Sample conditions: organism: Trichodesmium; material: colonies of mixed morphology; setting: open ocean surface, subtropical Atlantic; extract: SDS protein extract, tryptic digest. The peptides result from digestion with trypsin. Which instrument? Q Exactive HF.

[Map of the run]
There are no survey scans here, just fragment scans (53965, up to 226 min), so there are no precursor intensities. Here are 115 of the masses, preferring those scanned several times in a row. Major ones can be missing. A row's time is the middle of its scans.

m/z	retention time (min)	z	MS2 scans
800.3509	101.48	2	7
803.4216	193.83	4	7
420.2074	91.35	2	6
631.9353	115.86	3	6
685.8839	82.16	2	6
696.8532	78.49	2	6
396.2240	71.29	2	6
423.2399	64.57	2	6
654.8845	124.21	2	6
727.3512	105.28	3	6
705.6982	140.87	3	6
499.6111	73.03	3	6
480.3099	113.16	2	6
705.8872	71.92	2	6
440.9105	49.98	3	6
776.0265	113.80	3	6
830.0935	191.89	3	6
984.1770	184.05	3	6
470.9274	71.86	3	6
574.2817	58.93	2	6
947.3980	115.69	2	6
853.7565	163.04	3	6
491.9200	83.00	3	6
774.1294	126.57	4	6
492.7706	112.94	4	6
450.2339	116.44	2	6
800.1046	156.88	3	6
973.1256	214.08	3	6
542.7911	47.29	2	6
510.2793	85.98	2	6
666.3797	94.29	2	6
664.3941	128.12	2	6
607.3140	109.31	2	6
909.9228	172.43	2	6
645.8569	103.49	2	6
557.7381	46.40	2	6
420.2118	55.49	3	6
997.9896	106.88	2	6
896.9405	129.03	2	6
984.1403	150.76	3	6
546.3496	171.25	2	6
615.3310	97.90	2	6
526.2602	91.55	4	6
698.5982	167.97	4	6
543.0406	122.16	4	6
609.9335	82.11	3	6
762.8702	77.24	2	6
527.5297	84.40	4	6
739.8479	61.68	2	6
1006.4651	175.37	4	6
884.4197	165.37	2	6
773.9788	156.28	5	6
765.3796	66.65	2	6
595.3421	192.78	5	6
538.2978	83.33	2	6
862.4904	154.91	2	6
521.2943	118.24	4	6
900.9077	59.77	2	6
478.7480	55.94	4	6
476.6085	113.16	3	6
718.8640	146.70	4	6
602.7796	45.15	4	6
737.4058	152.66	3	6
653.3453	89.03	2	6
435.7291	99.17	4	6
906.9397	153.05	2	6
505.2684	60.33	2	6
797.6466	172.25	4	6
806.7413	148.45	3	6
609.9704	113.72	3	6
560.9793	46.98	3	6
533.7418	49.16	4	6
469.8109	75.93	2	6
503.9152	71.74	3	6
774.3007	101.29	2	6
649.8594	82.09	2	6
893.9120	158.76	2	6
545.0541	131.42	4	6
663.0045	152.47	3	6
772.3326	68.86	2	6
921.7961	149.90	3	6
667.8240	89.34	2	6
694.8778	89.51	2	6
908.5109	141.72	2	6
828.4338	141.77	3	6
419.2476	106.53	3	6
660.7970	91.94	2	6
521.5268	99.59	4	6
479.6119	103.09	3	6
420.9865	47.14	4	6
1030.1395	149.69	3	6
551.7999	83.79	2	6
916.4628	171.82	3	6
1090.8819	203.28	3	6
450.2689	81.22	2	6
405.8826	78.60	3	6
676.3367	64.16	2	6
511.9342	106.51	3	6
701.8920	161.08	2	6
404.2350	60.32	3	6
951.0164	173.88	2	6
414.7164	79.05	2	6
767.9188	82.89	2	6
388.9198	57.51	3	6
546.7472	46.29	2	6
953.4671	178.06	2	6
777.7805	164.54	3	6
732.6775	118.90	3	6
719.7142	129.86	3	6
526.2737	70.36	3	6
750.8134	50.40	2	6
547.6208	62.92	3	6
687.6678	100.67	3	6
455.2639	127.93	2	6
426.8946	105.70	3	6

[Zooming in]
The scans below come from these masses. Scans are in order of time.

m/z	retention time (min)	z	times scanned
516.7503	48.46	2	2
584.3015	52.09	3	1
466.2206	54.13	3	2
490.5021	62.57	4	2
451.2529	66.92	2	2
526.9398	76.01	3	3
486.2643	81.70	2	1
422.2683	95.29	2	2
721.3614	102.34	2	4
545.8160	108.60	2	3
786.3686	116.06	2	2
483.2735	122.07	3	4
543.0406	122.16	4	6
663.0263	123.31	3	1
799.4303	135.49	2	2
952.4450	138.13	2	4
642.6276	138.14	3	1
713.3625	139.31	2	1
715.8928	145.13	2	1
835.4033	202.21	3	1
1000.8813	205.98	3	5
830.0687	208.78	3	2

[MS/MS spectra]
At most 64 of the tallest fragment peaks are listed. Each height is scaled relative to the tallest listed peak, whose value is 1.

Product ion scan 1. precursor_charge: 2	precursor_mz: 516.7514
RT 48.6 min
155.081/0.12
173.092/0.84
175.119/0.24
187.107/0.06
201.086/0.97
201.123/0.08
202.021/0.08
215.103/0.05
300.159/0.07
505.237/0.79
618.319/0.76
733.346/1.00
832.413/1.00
Peak annotations: y1 +R 175.119 | y4 +SNE 505.237 | y5 +I 618.319 | y6 +D 733.346 | y7 +V 832.413 | b2 +AE 201.086 | b3 +V 300.159 | a2 173.092 | int VD-CO 187.107 | int IS 201.123 | int VD 215.103
Peptide call: AEVDISNER 99%

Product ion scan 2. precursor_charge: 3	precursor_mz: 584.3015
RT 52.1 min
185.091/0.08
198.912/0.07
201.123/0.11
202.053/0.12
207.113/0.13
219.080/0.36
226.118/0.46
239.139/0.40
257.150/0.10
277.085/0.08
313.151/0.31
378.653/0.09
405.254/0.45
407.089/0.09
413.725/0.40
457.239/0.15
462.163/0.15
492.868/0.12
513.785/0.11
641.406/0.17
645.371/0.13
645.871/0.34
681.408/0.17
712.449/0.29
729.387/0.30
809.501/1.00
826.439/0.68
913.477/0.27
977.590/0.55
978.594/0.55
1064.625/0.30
Peak annotations: y5 641.406 | y6 +A 712.449 | y7 +P 809.501 | y7(2+) 405.254 | y9 +PA 977.590 | y10 +S 1064.625 | y12(2+) +PQ 645.371 | b2 +AM[Oxidation] 219.080 | b4 +EN 462.163 | int PQS 313.151 | y9 iso1 978.594
Peptide call: AM[Oxidation]ENPQSPAPAIRPQK 90%

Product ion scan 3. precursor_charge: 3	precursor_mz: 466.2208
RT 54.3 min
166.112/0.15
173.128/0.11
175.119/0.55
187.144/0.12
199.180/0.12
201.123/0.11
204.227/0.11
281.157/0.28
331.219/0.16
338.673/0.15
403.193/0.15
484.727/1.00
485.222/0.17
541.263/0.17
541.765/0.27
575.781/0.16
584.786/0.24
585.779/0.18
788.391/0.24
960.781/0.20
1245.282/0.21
Peak annotations: y1 +R 175.119 | y2 +R 331.219 | y2(2+) 166.112 | y4(2+) +TE 281.157 | y5(2+) +D 338.673 | y6(2+) +E 403.193 | y7(2+) +Y 484.727 | y8(2+) +L 541.263 | y9(2+) +S 584.786 | y9-H2O(2+) 575.781 | int SL-CO 173.128 | int SL 201.123
Peptide call: GGNSLYEDTERR 99%

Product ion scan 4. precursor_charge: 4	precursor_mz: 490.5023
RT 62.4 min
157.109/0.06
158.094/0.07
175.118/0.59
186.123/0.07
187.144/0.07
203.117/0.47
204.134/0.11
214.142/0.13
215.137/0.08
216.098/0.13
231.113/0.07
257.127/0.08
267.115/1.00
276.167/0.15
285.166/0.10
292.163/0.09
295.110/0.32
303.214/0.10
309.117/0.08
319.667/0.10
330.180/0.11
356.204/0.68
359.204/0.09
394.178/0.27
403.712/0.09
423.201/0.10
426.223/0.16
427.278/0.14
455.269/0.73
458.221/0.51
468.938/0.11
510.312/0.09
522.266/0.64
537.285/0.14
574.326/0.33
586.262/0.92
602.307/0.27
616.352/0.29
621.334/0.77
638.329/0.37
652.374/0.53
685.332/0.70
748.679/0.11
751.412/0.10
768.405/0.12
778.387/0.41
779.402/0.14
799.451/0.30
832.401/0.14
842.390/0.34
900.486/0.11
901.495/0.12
Peak annotations: y1 +R 175.118 | y2 +K 303.214 | y5 +YSV 652.374 | y6 +F 799.451 | y7 +T 900.486 | b2 +RQ 285.166 | b3 +A 356.204 | b4 +V 455.269 | b5 +M[Oxidation] 602.307 | y1-H2O 157.109 | y1-NH3 158.094 | a4 427.278 | y7 iso1 901.495
Peptide call: RQAVM[Oxidation]NTQNTFYSVKR 90%

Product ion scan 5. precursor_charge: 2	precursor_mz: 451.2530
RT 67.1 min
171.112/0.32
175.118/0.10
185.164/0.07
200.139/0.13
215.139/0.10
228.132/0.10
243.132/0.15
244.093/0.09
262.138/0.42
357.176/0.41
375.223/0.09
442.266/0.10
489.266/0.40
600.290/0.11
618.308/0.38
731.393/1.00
Peak annotations: no ion series assigned
Peptide call: no peptide assigned

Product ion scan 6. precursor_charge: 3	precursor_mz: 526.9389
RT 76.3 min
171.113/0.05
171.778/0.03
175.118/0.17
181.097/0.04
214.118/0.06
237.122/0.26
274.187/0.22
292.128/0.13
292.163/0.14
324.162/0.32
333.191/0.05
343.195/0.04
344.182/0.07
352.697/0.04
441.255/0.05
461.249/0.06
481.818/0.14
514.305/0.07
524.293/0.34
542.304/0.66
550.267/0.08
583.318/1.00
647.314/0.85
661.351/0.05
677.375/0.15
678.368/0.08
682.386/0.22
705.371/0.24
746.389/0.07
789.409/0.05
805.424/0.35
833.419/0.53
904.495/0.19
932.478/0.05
Peak annotations: y1 +R 175.118 | y2 +V 274.187 | y4 +M[Oxidation]E 550.267 | y5 +P 647.314 | y5(2+) 324.162 | y6 +V 746.389 | b5 441.255 | b6 +T 542.304 | b7 +Y 705.371 | b8 +Q 833.419 | b9 +V 932.478 | y5-CH4SO 583.318 | y5-CH4SO(2+) 292.163 | y6-CH4SO 682.386 | b6-H2O 524.293 | b7-H2O(2+) 344.182 | a6 514.305 | a7 677.375 | a8 805.424 | a9 904.495 | int VGG 214.118 | int YQ 292.128
Peptide call: RVGGATYQVPM[Oxidation]EVR 99%

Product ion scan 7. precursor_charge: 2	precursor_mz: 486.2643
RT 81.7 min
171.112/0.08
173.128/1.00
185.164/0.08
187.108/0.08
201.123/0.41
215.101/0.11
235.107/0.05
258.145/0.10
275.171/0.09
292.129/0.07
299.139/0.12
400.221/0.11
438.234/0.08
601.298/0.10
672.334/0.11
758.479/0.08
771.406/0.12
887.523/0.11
Peak annotations: y2 +QK 275.171 | y3 +Y 438.234 | y4 +Y 601.298 | y5 +A 672.334 | y6 +V 771.406 | b2 +SL 201.123 | y2-NH3 258.145 | a2 173.128 | int VA 171.112 | int AY 235.107 | int YQ 292.129
Peptide call: SLVAYYQK 95%

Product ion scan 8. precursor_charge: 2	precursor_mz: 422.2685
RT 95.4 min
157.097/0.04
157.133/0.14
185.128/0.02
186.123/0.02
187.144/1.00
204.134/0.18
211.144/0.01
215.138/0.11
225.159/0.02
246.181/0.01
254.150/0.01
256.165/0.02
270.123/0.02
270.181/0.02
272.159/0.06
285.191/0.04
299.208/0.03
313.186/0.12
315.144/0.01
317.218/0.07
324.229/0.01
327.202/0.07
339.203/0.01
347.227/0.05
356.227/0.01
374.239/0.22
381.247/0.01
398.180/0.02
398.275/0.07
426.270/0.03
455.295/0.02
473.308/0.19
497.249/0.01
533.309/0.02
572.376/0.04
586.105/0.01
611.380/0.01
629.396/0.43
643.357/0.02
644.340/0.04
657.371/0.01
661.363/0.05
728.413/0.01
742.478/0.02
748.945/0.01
Peak annotations: y2 +GK 204.134 | y3 +L 317.218 | y4 +G 374.239 | y5 +V 473.308 | y6 +V 572.376 | y7 +G 629.396 | y8 +L 742.478 | b2 +TL 215.138 | b3 +G 272.159 | y2-H2O 186.123 | y3-H2O 299.208 | y4-H2O 356.227 | b3-H2O 254.150 | a2 187.144 | int GV 157.097 | int GVV 256.165 | int LGV 270.181 | int GVVG 313.186 | int VGLG 327.202
Peptide call: TLGVVGLGK 99%

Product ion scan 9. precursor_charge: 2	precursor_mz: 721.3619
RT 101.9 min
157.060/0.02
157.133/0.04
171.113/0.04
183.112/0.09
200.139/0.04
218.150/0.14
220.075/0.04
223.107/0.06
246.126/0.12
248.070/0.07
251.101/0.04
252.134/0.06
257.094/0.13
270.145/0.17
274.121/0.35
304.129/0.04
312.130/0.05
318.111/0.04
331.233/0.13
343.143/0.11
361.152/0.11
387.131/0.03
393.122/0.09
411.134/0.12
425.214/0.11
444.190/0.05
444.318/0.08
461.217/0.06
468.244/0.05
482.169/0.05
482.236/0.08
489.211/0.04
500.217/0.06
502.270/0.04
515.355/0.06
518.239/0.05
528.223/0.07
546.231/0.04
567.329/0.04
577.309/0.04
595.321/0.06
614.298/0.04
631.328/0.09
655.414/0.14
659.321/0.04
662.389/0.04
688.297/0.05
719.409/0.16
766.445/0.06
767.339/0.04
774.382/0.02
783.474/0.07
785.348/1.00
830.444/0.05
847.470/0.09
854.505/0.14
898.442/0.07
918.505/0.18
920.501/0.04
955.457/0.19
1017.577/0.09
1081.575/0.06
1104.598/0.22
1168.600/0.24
Peak annotations: y2 +AK 218.150 | y3 +I 331.233 | y4 +L 444.318 | y5 +A 515.355 | y6 +M[Oxidation] 662.389 | y7 +G 719.409 | y8 +Q 847.470 | y9 +A 918.505 | y10 +Y 1081.575 | y11 +S 1168.600 | b2 +IC[Carbamidomethyl] 274.121 | b3 +S 361.152 | y2-H2O 200.139 | y7-CH4SO 655.414 | y8-CH4SO 783.474 | y8-NH3 830.444 | y9-CH4SO 854.505 | y10-CH4SO 1017.577 | y11-CH4SO 1104.598 | b3-H2O 343.143 | a2 246.126 | int C[Carbamidomethyl]SY-H2O 393.122 | int C[Carbamidomethyl]SY 411.134 | int C[Carbamidomethyl]SYA 482.169
Peptide call: IC[Carbamidomethyl]SYAQGM[Oxidation]ALIAK 99%

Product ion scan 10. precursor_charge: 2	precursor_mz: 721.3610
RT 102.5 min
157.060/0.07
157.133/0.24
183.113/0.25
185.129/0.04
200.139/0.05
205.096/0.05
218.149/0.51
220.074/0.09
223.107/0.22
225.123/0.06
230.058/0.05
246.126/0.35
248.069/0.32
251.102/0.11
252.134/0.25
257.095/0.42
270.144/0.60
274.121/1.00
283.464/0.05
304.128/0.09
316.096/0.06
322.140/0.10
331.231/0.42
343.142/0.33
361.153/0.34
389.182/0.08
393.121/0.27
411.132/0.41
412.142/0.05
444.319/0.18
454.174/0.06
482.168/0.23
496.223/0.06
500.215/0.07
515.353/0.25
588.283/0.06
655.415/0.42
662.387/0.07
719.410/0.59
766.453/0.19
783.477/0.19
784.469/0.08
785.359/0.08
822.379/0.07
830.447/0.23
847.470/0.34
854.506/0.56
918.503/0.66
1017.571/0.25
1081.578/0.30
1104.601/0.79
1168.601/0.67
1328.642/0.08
Same precursor as scan 9. Shared peaks include scan 9's y4, y5, y6, y7, y8, y9, y10 and y11.
Peak annotations: y2 +AK 218.149 | y3 +I 331.231 | y4 +L 444.319 | y5 +A 515.353 | y6 +M[Oxidation] 662.387 | y7 +G 719.410 | y8 +Q 847.470 | y9 +A 918.503 | y10 +Y 1081.578 | y11 +S 1168.601 | y12 +C[Carbamidomethyl] 1328.642 | b2 +IC[Carbamidomethyl] 274.121 | b3 +S 361.153 | y2-H2O 200.139 | y7-CH4SO 655.415 | y8-NH3 830.447 | y9-CH4SO 854.506 | y10-CH4SO 1017.571 | y11-CH4SO 1104.601 | b3-H2O 343.142 | a2 246.126 | int AL-CO 157.133 | int AL 185.129 | int C[Carbamidomethyl]S-CO 220.074 | int SY-CO 223.107 | int C[Carbamidomethyl]S-H2O 230.058 | int C[Carbamidomethyl]S 248.069 | int SY 251.102 | int SYA-H2O 304.128 | int SYA 322.140 | int GM[Oxidation]AL 389.182 | int C[Carbamidomethyl]SY-H2O 393.121 | int C[Carbamidomethyl]SY 411.132 | int C[Carbamidomethyl]SYA 482.168
Peptide call: IC[Carbamidomethyl]SYAQGM[Oxidation]ALIAK 99%

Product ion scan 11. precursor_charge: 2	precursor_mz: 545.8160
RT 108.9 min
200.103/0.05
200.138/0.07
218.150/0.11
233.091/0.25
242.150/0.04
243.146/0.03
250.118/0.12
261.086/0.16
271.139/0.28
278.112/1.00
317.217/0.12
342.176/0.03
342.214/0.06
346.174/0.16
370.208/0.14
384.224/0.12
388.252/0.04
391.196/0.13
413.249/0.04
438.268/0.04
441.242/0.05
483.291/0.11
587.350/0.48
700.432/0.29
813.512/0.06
Peak annotations: y2 +AK 218.150 | y3 +V 317.217 | y4 +A 388.252 | y7 +AAG 587.350 | y8 +L 700.432 | y9 +I 813.512 | b2 +YN 278.112 | b3 +I 391.196 | y2-H2O 200.138 | b2-NH3 261.086 | a2 250.118 | int AAG 200.103 | int AVA 242.150 | int AAGA 271.139
Peptide call: YNILAAGAVAK 99%

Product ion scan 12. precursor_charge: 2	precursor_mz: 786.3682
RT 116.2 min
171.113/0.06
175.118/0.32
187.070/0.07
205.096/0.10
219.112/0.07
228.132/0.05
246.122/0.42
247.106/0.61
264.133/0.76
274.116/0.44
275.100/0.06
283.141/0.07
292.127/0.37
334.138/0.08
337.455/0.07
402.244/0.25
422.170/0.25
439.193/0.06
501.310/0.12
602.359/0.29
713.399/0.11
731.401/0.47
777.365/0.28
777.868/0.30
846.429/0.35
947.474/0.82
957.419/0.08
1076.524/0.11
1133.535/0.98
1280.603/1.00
Peak annotations: y1 +R 175.118 | y3 +NL 402.244 | y4 +V 501.310 | y5 +T 602.359 | y6 +E 731.401 | y7 +D 846.429 | y8 +T 947.474 | y9 +E 1076.524 | y10 +G 1133.535 | y11 +F 1280.603 | b2 +QY 292.127 | b3 +F 439.193 | b2-H2O 274.116 | b2-NH3 275.100 | b3-NH3 422.170 | a2 264.133 | p-H2O(2+) 777.365 | int GE 187.070 | int FG 205.096 | int NL 228.132 | int FGE 334.138 | p-H2O(2+) iso1 777.868
Peptide call: QYFGETDETVNLR 99%

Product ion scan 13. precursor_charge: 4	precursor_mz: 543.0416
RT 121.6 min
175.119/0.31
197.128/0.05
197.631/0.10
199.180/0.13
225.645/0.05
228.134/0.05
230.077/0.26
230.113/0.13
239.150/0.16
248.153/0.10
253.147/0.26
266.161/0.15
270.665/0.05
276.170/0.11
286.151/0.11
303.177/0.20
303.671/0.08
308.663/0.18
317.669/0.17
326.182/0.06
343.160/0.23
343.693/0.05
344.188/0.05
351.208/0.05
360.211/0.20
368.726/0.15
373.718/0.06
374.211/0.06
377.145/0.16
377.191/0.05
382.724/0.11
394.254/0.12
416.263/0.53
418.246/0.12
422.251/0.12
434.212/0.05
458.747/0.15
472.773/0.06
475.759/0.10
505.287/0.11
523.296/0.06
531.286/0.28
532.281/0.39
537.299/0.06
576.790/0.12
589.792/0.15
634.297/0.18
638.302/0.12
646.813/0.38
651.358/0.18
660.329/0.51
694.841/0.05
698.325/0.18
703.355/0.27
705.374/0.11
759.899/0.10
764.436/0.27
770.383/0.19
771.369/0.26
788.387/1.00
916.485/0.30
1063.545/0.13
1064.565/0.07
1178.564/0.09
Peak annotations: no ion series assigned
Peptide call: no peptide assigned

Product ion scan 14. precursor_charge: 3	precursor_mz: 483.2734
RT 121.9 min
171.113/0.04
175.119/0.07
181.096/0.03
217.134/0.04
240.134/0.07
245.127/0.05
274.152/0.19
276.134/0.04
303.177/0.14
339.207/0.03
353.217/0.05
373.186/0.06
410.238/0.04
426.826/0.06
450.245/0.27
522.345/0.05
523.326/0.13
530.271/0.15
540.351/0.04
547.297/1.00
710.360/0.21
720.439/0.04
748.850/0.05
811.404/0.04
Peak annotations: y1 +R 175.119 | y2 +Q 303.177 | y3 +F 450.245 | y4 +P 547.297 | y4(2+) 274.152 | y5 +Y 710.360 | y6 +T 811.404 | b5 540.351 | y4-NH3 530.271 | b2-NH3 240.134 | b4-NH3 410.238 | b5-NH3 523.326 | b7-H2O 720.439 | int VA 171.113 | int PF-CO 217.134 | int PF 245.127 | int FQ 276.134 | int PFQ 373.186
Peptide call: QKVALPTYPFQR 99%

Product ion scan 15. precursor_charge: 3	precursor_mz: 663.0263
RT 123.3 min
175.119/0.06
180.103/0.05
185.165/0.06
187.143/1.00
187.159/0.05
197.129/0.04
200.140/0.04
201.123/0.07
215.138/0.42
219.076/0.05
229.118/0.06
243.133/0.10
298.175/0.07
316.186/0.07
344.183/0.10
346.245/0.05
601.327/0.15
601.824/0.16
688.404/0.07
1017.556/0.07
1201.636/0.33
Peak annotations: y3 +KAK 346.245 | y6 +ENV 688.404 | y9 +DTI 1017.556 | y11 +PS 1201.636 | y11(2+) 601.327 | b2 +TI 215.138 | b3 +T 316.186 | y2-H2O 200.140 | y2-NH3 201.123 | b2-H2O 197.129 | b3-H2O 298.175 | a2 187.143 | int EV 229.118 | int LE 243.133 | int TLE 344.183 | y11(2+) iso1 601.824
Peptide call: TITLEVEPSDTIENVKAK 90%

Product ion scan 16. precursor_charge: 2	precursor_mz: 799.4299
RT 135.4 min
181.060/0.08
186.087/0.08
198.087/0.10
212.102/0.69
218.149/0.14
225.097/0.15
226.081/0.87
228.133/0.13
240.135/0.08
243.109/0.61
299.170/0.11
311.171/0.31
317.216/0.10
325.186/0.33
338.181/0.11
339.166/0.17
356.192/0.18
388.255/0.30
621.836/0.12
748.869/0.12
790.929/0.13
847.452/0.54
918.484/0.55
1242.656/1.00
Peak annotations: y2 +AK 218.149 | y3 +V 317.216 | y4 +A 388.255 | y9 847.452 | y10 +A 918.484 | y13 +PNL 1242.656 | y13(2+) 621.836 | b1 +[Carbamidomethyl]-Q 186.087 | b2 +G 243.109 | b3 +L 356.192 | b2-H2O 225.097 | b2-NH3 226.081 | b3-H2O 338.181 | b3-NH3 339.166 | int PN 212.102 | int NL 228.133 | int NLA 299.170 | int LPN 325.186
Peptide call: [Carbamidomethyl]-QGLPNLAGSSIDAVAK 60%; or anything else 40%

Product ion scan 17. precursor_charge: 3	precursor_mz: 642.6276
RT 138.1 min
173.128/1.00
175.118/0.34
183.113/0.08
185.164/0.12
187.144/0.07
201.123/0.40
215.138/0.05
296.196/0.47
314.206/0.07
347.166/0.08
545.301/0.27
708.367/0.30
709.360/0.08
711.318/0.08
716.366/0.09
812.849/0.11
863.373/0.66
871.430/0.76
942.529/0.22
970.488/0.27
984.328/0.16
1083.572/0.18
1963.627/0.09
Peak annotations: y1 +R 175.118 | y3 +GD 347.166 | y6 +QQI 716.366 | y8 +LI 942.529 | y14(2+) 812.849 | y15(2+) +T 863.373 | b2 +TV 201.123 | b9 984.328 | b2-H2O 183.113 | a2 173.128
Peptide call: TVTGEDDEDLIQQIGDR + a sodium ion in place of a proton (+21.982 Da) (site open) 40%; or anything else 60%

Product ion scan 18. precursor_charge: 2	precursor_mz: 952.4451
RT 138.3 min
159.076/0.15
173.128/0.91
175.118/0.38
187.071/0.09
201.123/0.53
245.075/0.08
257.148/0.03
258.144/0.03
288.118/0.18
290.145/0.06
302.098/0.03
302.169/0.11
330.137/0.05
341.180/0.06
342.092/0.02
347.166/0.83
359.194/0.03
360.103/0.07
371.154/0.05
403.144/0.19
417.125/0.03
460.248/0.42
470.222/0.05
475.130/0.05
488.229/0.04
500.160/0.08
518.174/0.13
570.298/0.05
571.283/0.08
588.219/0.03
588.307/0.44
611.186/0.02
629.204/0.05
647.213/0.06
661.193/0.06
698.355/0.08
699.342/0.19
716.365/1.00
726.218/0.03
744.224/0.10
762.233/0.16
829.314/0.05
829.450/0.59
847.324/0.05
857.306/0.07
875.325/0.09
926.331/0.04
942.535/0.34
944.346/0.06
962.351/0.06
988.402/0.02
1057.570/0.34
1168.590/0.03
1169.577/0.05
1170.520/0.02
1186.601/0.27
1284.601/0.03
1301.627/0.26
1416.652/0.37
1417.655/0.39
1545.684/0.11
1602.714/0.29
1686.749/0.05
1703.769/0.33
Peak annotations: y1 +R 175.118 | y2 +D 290.145 | y3 +G 347.166 | y4 +I 460.248 | y5 +Q 588.307 | y6 +Q 716.365 | y7 +I 829.450 | y8 +L 942.535 | y10 +ED 1186.601 | y11 +D 1301.627 | y12 +D 1416.652 | y13 +E 1545.684 | y14 +G 1602.714 | y15 +T 1703.769 | b2 +TV 201.123 | b3 +T 302.169 | b4 +G 359.194 | b5 +E 488.229 | b8 +DDE 847.324 | b9 +D 962.351 | y3-NH3 330.137 | y5-H2O 570.298 | y5-NH3 571.283 | y6-H2O 698.355 | y6-NH3 699.342 | y10-H2O 1168.590 | y10-NH3 1169.577 | y11-NH3 1284.601 | y15-NH3 1686.749 | b4-H2O 341.180 | b5-H2O 470.222 | b8-H2O 829.314 | b9-H2O 944.346 | b11-H2O 1170.520 | a2 173.128 | int TG 159.076 | int GE 187.071 | int ED 245.075 | int VTG 258.144 | int TGE 288.118 | int GED 302.098 | int EDD-H2O 342.092 | int EDD 360.103 | int TGED 403.144 | int GEDD 417.125 | int DDED 475.130 | y12 iso1 1417.655
Peptide call: TVTGEDDEDLIQQIGDR 99%

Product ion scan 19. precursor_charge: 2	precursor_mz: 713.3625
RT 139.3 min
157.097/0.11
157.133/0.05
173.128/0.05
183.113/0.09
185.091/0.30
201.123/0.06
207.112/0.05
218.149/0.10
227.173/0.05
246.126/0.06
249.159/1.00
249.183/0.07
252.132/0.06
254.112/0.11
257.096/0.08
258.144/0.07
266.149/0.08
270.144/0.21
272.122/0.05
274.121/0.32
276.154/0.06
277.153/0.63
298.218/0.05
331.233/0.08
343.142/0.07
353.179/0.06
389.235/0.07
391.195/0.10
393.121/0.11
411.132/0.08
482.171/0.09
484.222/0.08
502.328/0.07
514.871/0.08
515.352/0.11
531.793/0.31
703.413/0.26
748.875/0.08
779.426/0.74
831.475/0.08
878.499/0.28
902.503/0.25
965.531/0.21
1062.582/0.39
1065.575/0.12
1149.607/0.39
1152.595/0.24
Compared with scan 10, this peptide measures about 16.00 Da lighter. Shared peaks include scan 10's b2, y2, y3 and y5. Moved by the same mass: that scan's y7 to 703.413, y8 to 831.475, y9 to 902.503, y10 to 1065.575, y11 to 1152.595.
Peak annotations: y2 +AK 218.149 | y3 +I 331.233 | y5 +AL 515.352 | y7 +GM 703.413 | y8 +Q 831.475 | y9 +A 902.503 | y10 +Y 1065.575 | y11 +S 1152.595 | b2 +IC[Carbamidomethyl] 274.121 | y2-NH3 201.123 | b3-H2O 343.142 | a2 246.126 | int C[Carbamidomethyl]SY-H2O 393.121 | int C[Carbamidomethyl]SY 411.132 | int C[Carbamidomethyl]SYA 482.171
Peptide call: IC[Carbamidomethyl]SYAQGMALIAK 99%
Likely also present: YLSPSVGGYLIEK (2+, m/z 713.38): y2 276.154 | b2 277.153 | y3 389.235 | y7 779.426 | y8 878.499 | y9 965.531 | y10 1062.582 | y11 1149.607

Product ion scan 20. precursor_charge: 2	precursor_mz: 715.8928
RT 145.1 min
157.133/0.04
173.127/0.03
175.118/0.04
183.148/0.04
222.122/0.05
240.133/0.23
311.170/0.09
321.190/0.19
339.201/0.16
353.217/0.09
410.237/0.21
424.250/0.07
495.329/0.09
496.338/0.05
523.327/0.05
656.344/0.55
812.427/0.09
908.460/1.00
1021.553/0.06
Peak annotations: y1 +R 175.118 | y7 908.460 | y8 +L 1021.553 | b2 +[Gln->pyro-Glu]-QK 240.133 | b3 +V 339.201 | b4 +A 410.237 | b5 +L 523.327 | b2-H2O 222.122 | b3-H2O 321.190 | a5 495.329
Peptide call: [Gln->pyro-Glu]-QKVALPTYPFQR 90%

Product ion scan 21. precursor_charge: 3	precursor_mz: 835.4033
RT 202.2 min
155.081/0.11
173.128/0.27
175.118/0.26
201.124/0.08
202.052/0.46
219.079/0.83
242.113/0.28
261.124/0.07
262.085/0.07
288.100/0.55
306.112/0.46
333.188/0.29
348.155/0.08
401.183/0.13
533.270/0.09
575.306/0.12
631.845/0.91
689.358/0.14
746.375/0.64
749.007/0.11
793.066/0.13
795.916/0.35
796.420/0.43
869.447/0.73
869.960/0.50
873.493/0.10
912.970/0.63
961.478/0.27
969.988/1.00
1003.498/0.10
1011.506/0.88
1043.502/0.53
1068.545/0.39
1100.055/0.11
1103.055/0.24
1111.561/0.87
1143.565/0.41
Peak annotations: y1 +R 175.118 | y3 +AS 333.188 | y5 +AE 533.270 | y8 +RIA 873.493 | y10(2+) +FE 575.306 | y11(2+) +I 631.845 | y12(2+) +D 689.358 | y13(2+) +N 746.375 | y14(2+) +V 795.916 | y15(2+) +F 869.447 | y16(2+) +S 912.970 | y17(2+) +N 969.988 | y18(2+) +M[Oxidation] 1043.502 | y19(2+) +I 1100.055 | y20(2+) +S 1143.565 | b2 +AM[Oxidation] 219.079 | b3 +S 306.112 | y17-NH3(2+) 961.478 | y18-CH4SO(2+) 1011.506 | y20-CH4SO(2+) 1111.561 | b2-CH4SO 155.081 | b3-CH4SO 242.113 | b3-H2O 288.100 | b4-H2O 401.183 | int SI-CO 173.128 | int SI 201.124 | int IM[Oxidation] 261.124 | int M[Oxidation]N 262.085 | y14(2+) iso1 796.420
Peptide call: AM[Oxidation]SIM[Oxidation]NSFVNDIFERIAAEASR 99%

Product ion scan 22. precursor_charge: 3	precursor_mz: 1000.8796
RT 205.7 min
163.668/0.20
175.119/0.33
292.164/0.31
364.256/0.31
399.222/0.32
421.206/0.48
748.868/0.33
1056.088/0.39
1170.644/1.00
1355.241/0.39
Peak annotations: y1 +R 175.119 | y19(2+) 1056.088 | y24(2+) 1355.241 | b2 +YK 292.164 | b3 +E 421.206 | b10-NH3 1170.644 | int LGLD 399.222
Peptide call: YKELQDIIAILGLDELSEEDRLVVAR 10%; or YKELQDIIAILGLD[Methyl]ELSEDDRLVVAR 10%; or YKELQDIIAILGLDELSED[Methyl]DRLVVAR 10%; or YKELQDIIAILGLDELSEDD[Methyl]RLVVAR 10%; or anything else 60%

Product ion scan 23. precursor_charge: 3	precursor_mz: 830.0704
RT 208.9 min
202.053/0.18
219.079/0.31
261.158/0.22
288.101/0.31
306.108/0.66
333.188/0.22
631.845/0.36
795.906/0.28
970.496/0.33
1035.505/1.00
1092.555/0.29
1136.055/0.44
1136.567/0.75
Compared with scan 21, the neutral mass is about 16.00 Da lighter. The peaks in common include that scan's b2, b3, y3, y11(2+) and y14(2+). Moved by the same mass, divided by the ion's charge: that scan's y18(2+) to 1035.505.
Peak annotations: y3 +ASR 333.188 | y11(2+) 631.845 | y14(2+) +VND 795.906 | y18(2+) 1035.505 | b2 +AM[Oxidation] 219.079 | b3 +S 306.108 | b3-H2O 288.101 | int IF 261.158
Peptide call: AM[Oxidation]SIMNSFVNDIFERIAAEASR 90%

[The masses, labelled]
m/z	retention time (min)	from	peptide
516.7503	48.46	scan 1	AEVDISNER
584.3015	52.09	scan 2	AM[Oxidation]ENPQSPAPAIRPQK
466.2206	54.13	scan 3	GGNSLYEDTERR
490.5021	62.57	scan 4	RQAVM[Oxidation]NTQNTFYSVKR
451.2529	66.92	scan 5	unassigned
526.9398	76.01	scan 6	RVGGATYQVPM[Oxidation]EVR
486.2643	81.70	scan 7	SLVAYYQK
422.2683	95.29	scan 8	TLGVVGLGK
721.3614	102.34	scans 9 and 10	IC[Carbamidomethyl]SYAQGM[Oxidation]ALIAK
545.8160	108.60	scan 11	YNILAAGAVAK
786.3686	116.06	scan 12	QYFGETDETVNLR
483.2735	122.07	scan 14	QKVALPTYPFQR
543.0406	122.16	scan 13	unassigned
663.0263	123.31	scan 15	TITLEVEPSDTIENVKAK
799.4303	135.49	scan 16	[Carbamidomethyl]-QGLPNLAGSSIDAVAK (uncertain)
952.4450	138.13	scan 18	TVTGEDDEDLIQQIGDR
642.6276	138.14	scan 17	TVTGEDDEDLIQQIGDR, carrying a sodium ion in place of a proton (+21.982 Da) at an undetermined site (only a guess)
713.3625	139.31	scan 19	IC[Carbamidomethyl]SYAQGMALIAK
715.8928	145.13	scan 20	[Gln->pyro-Glu]-QKVALPTYPFQR
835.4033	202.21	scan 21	AM[Oxidation]SIM[Oxidation]NSFVNDIFERIAAEASR
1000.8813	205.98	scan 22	YKELQDIIAILGLDELSEEDRLVVAR (only a guess)
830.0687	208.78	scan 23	AM[Oxidation]SIMNSFVNDIFERIAAEASR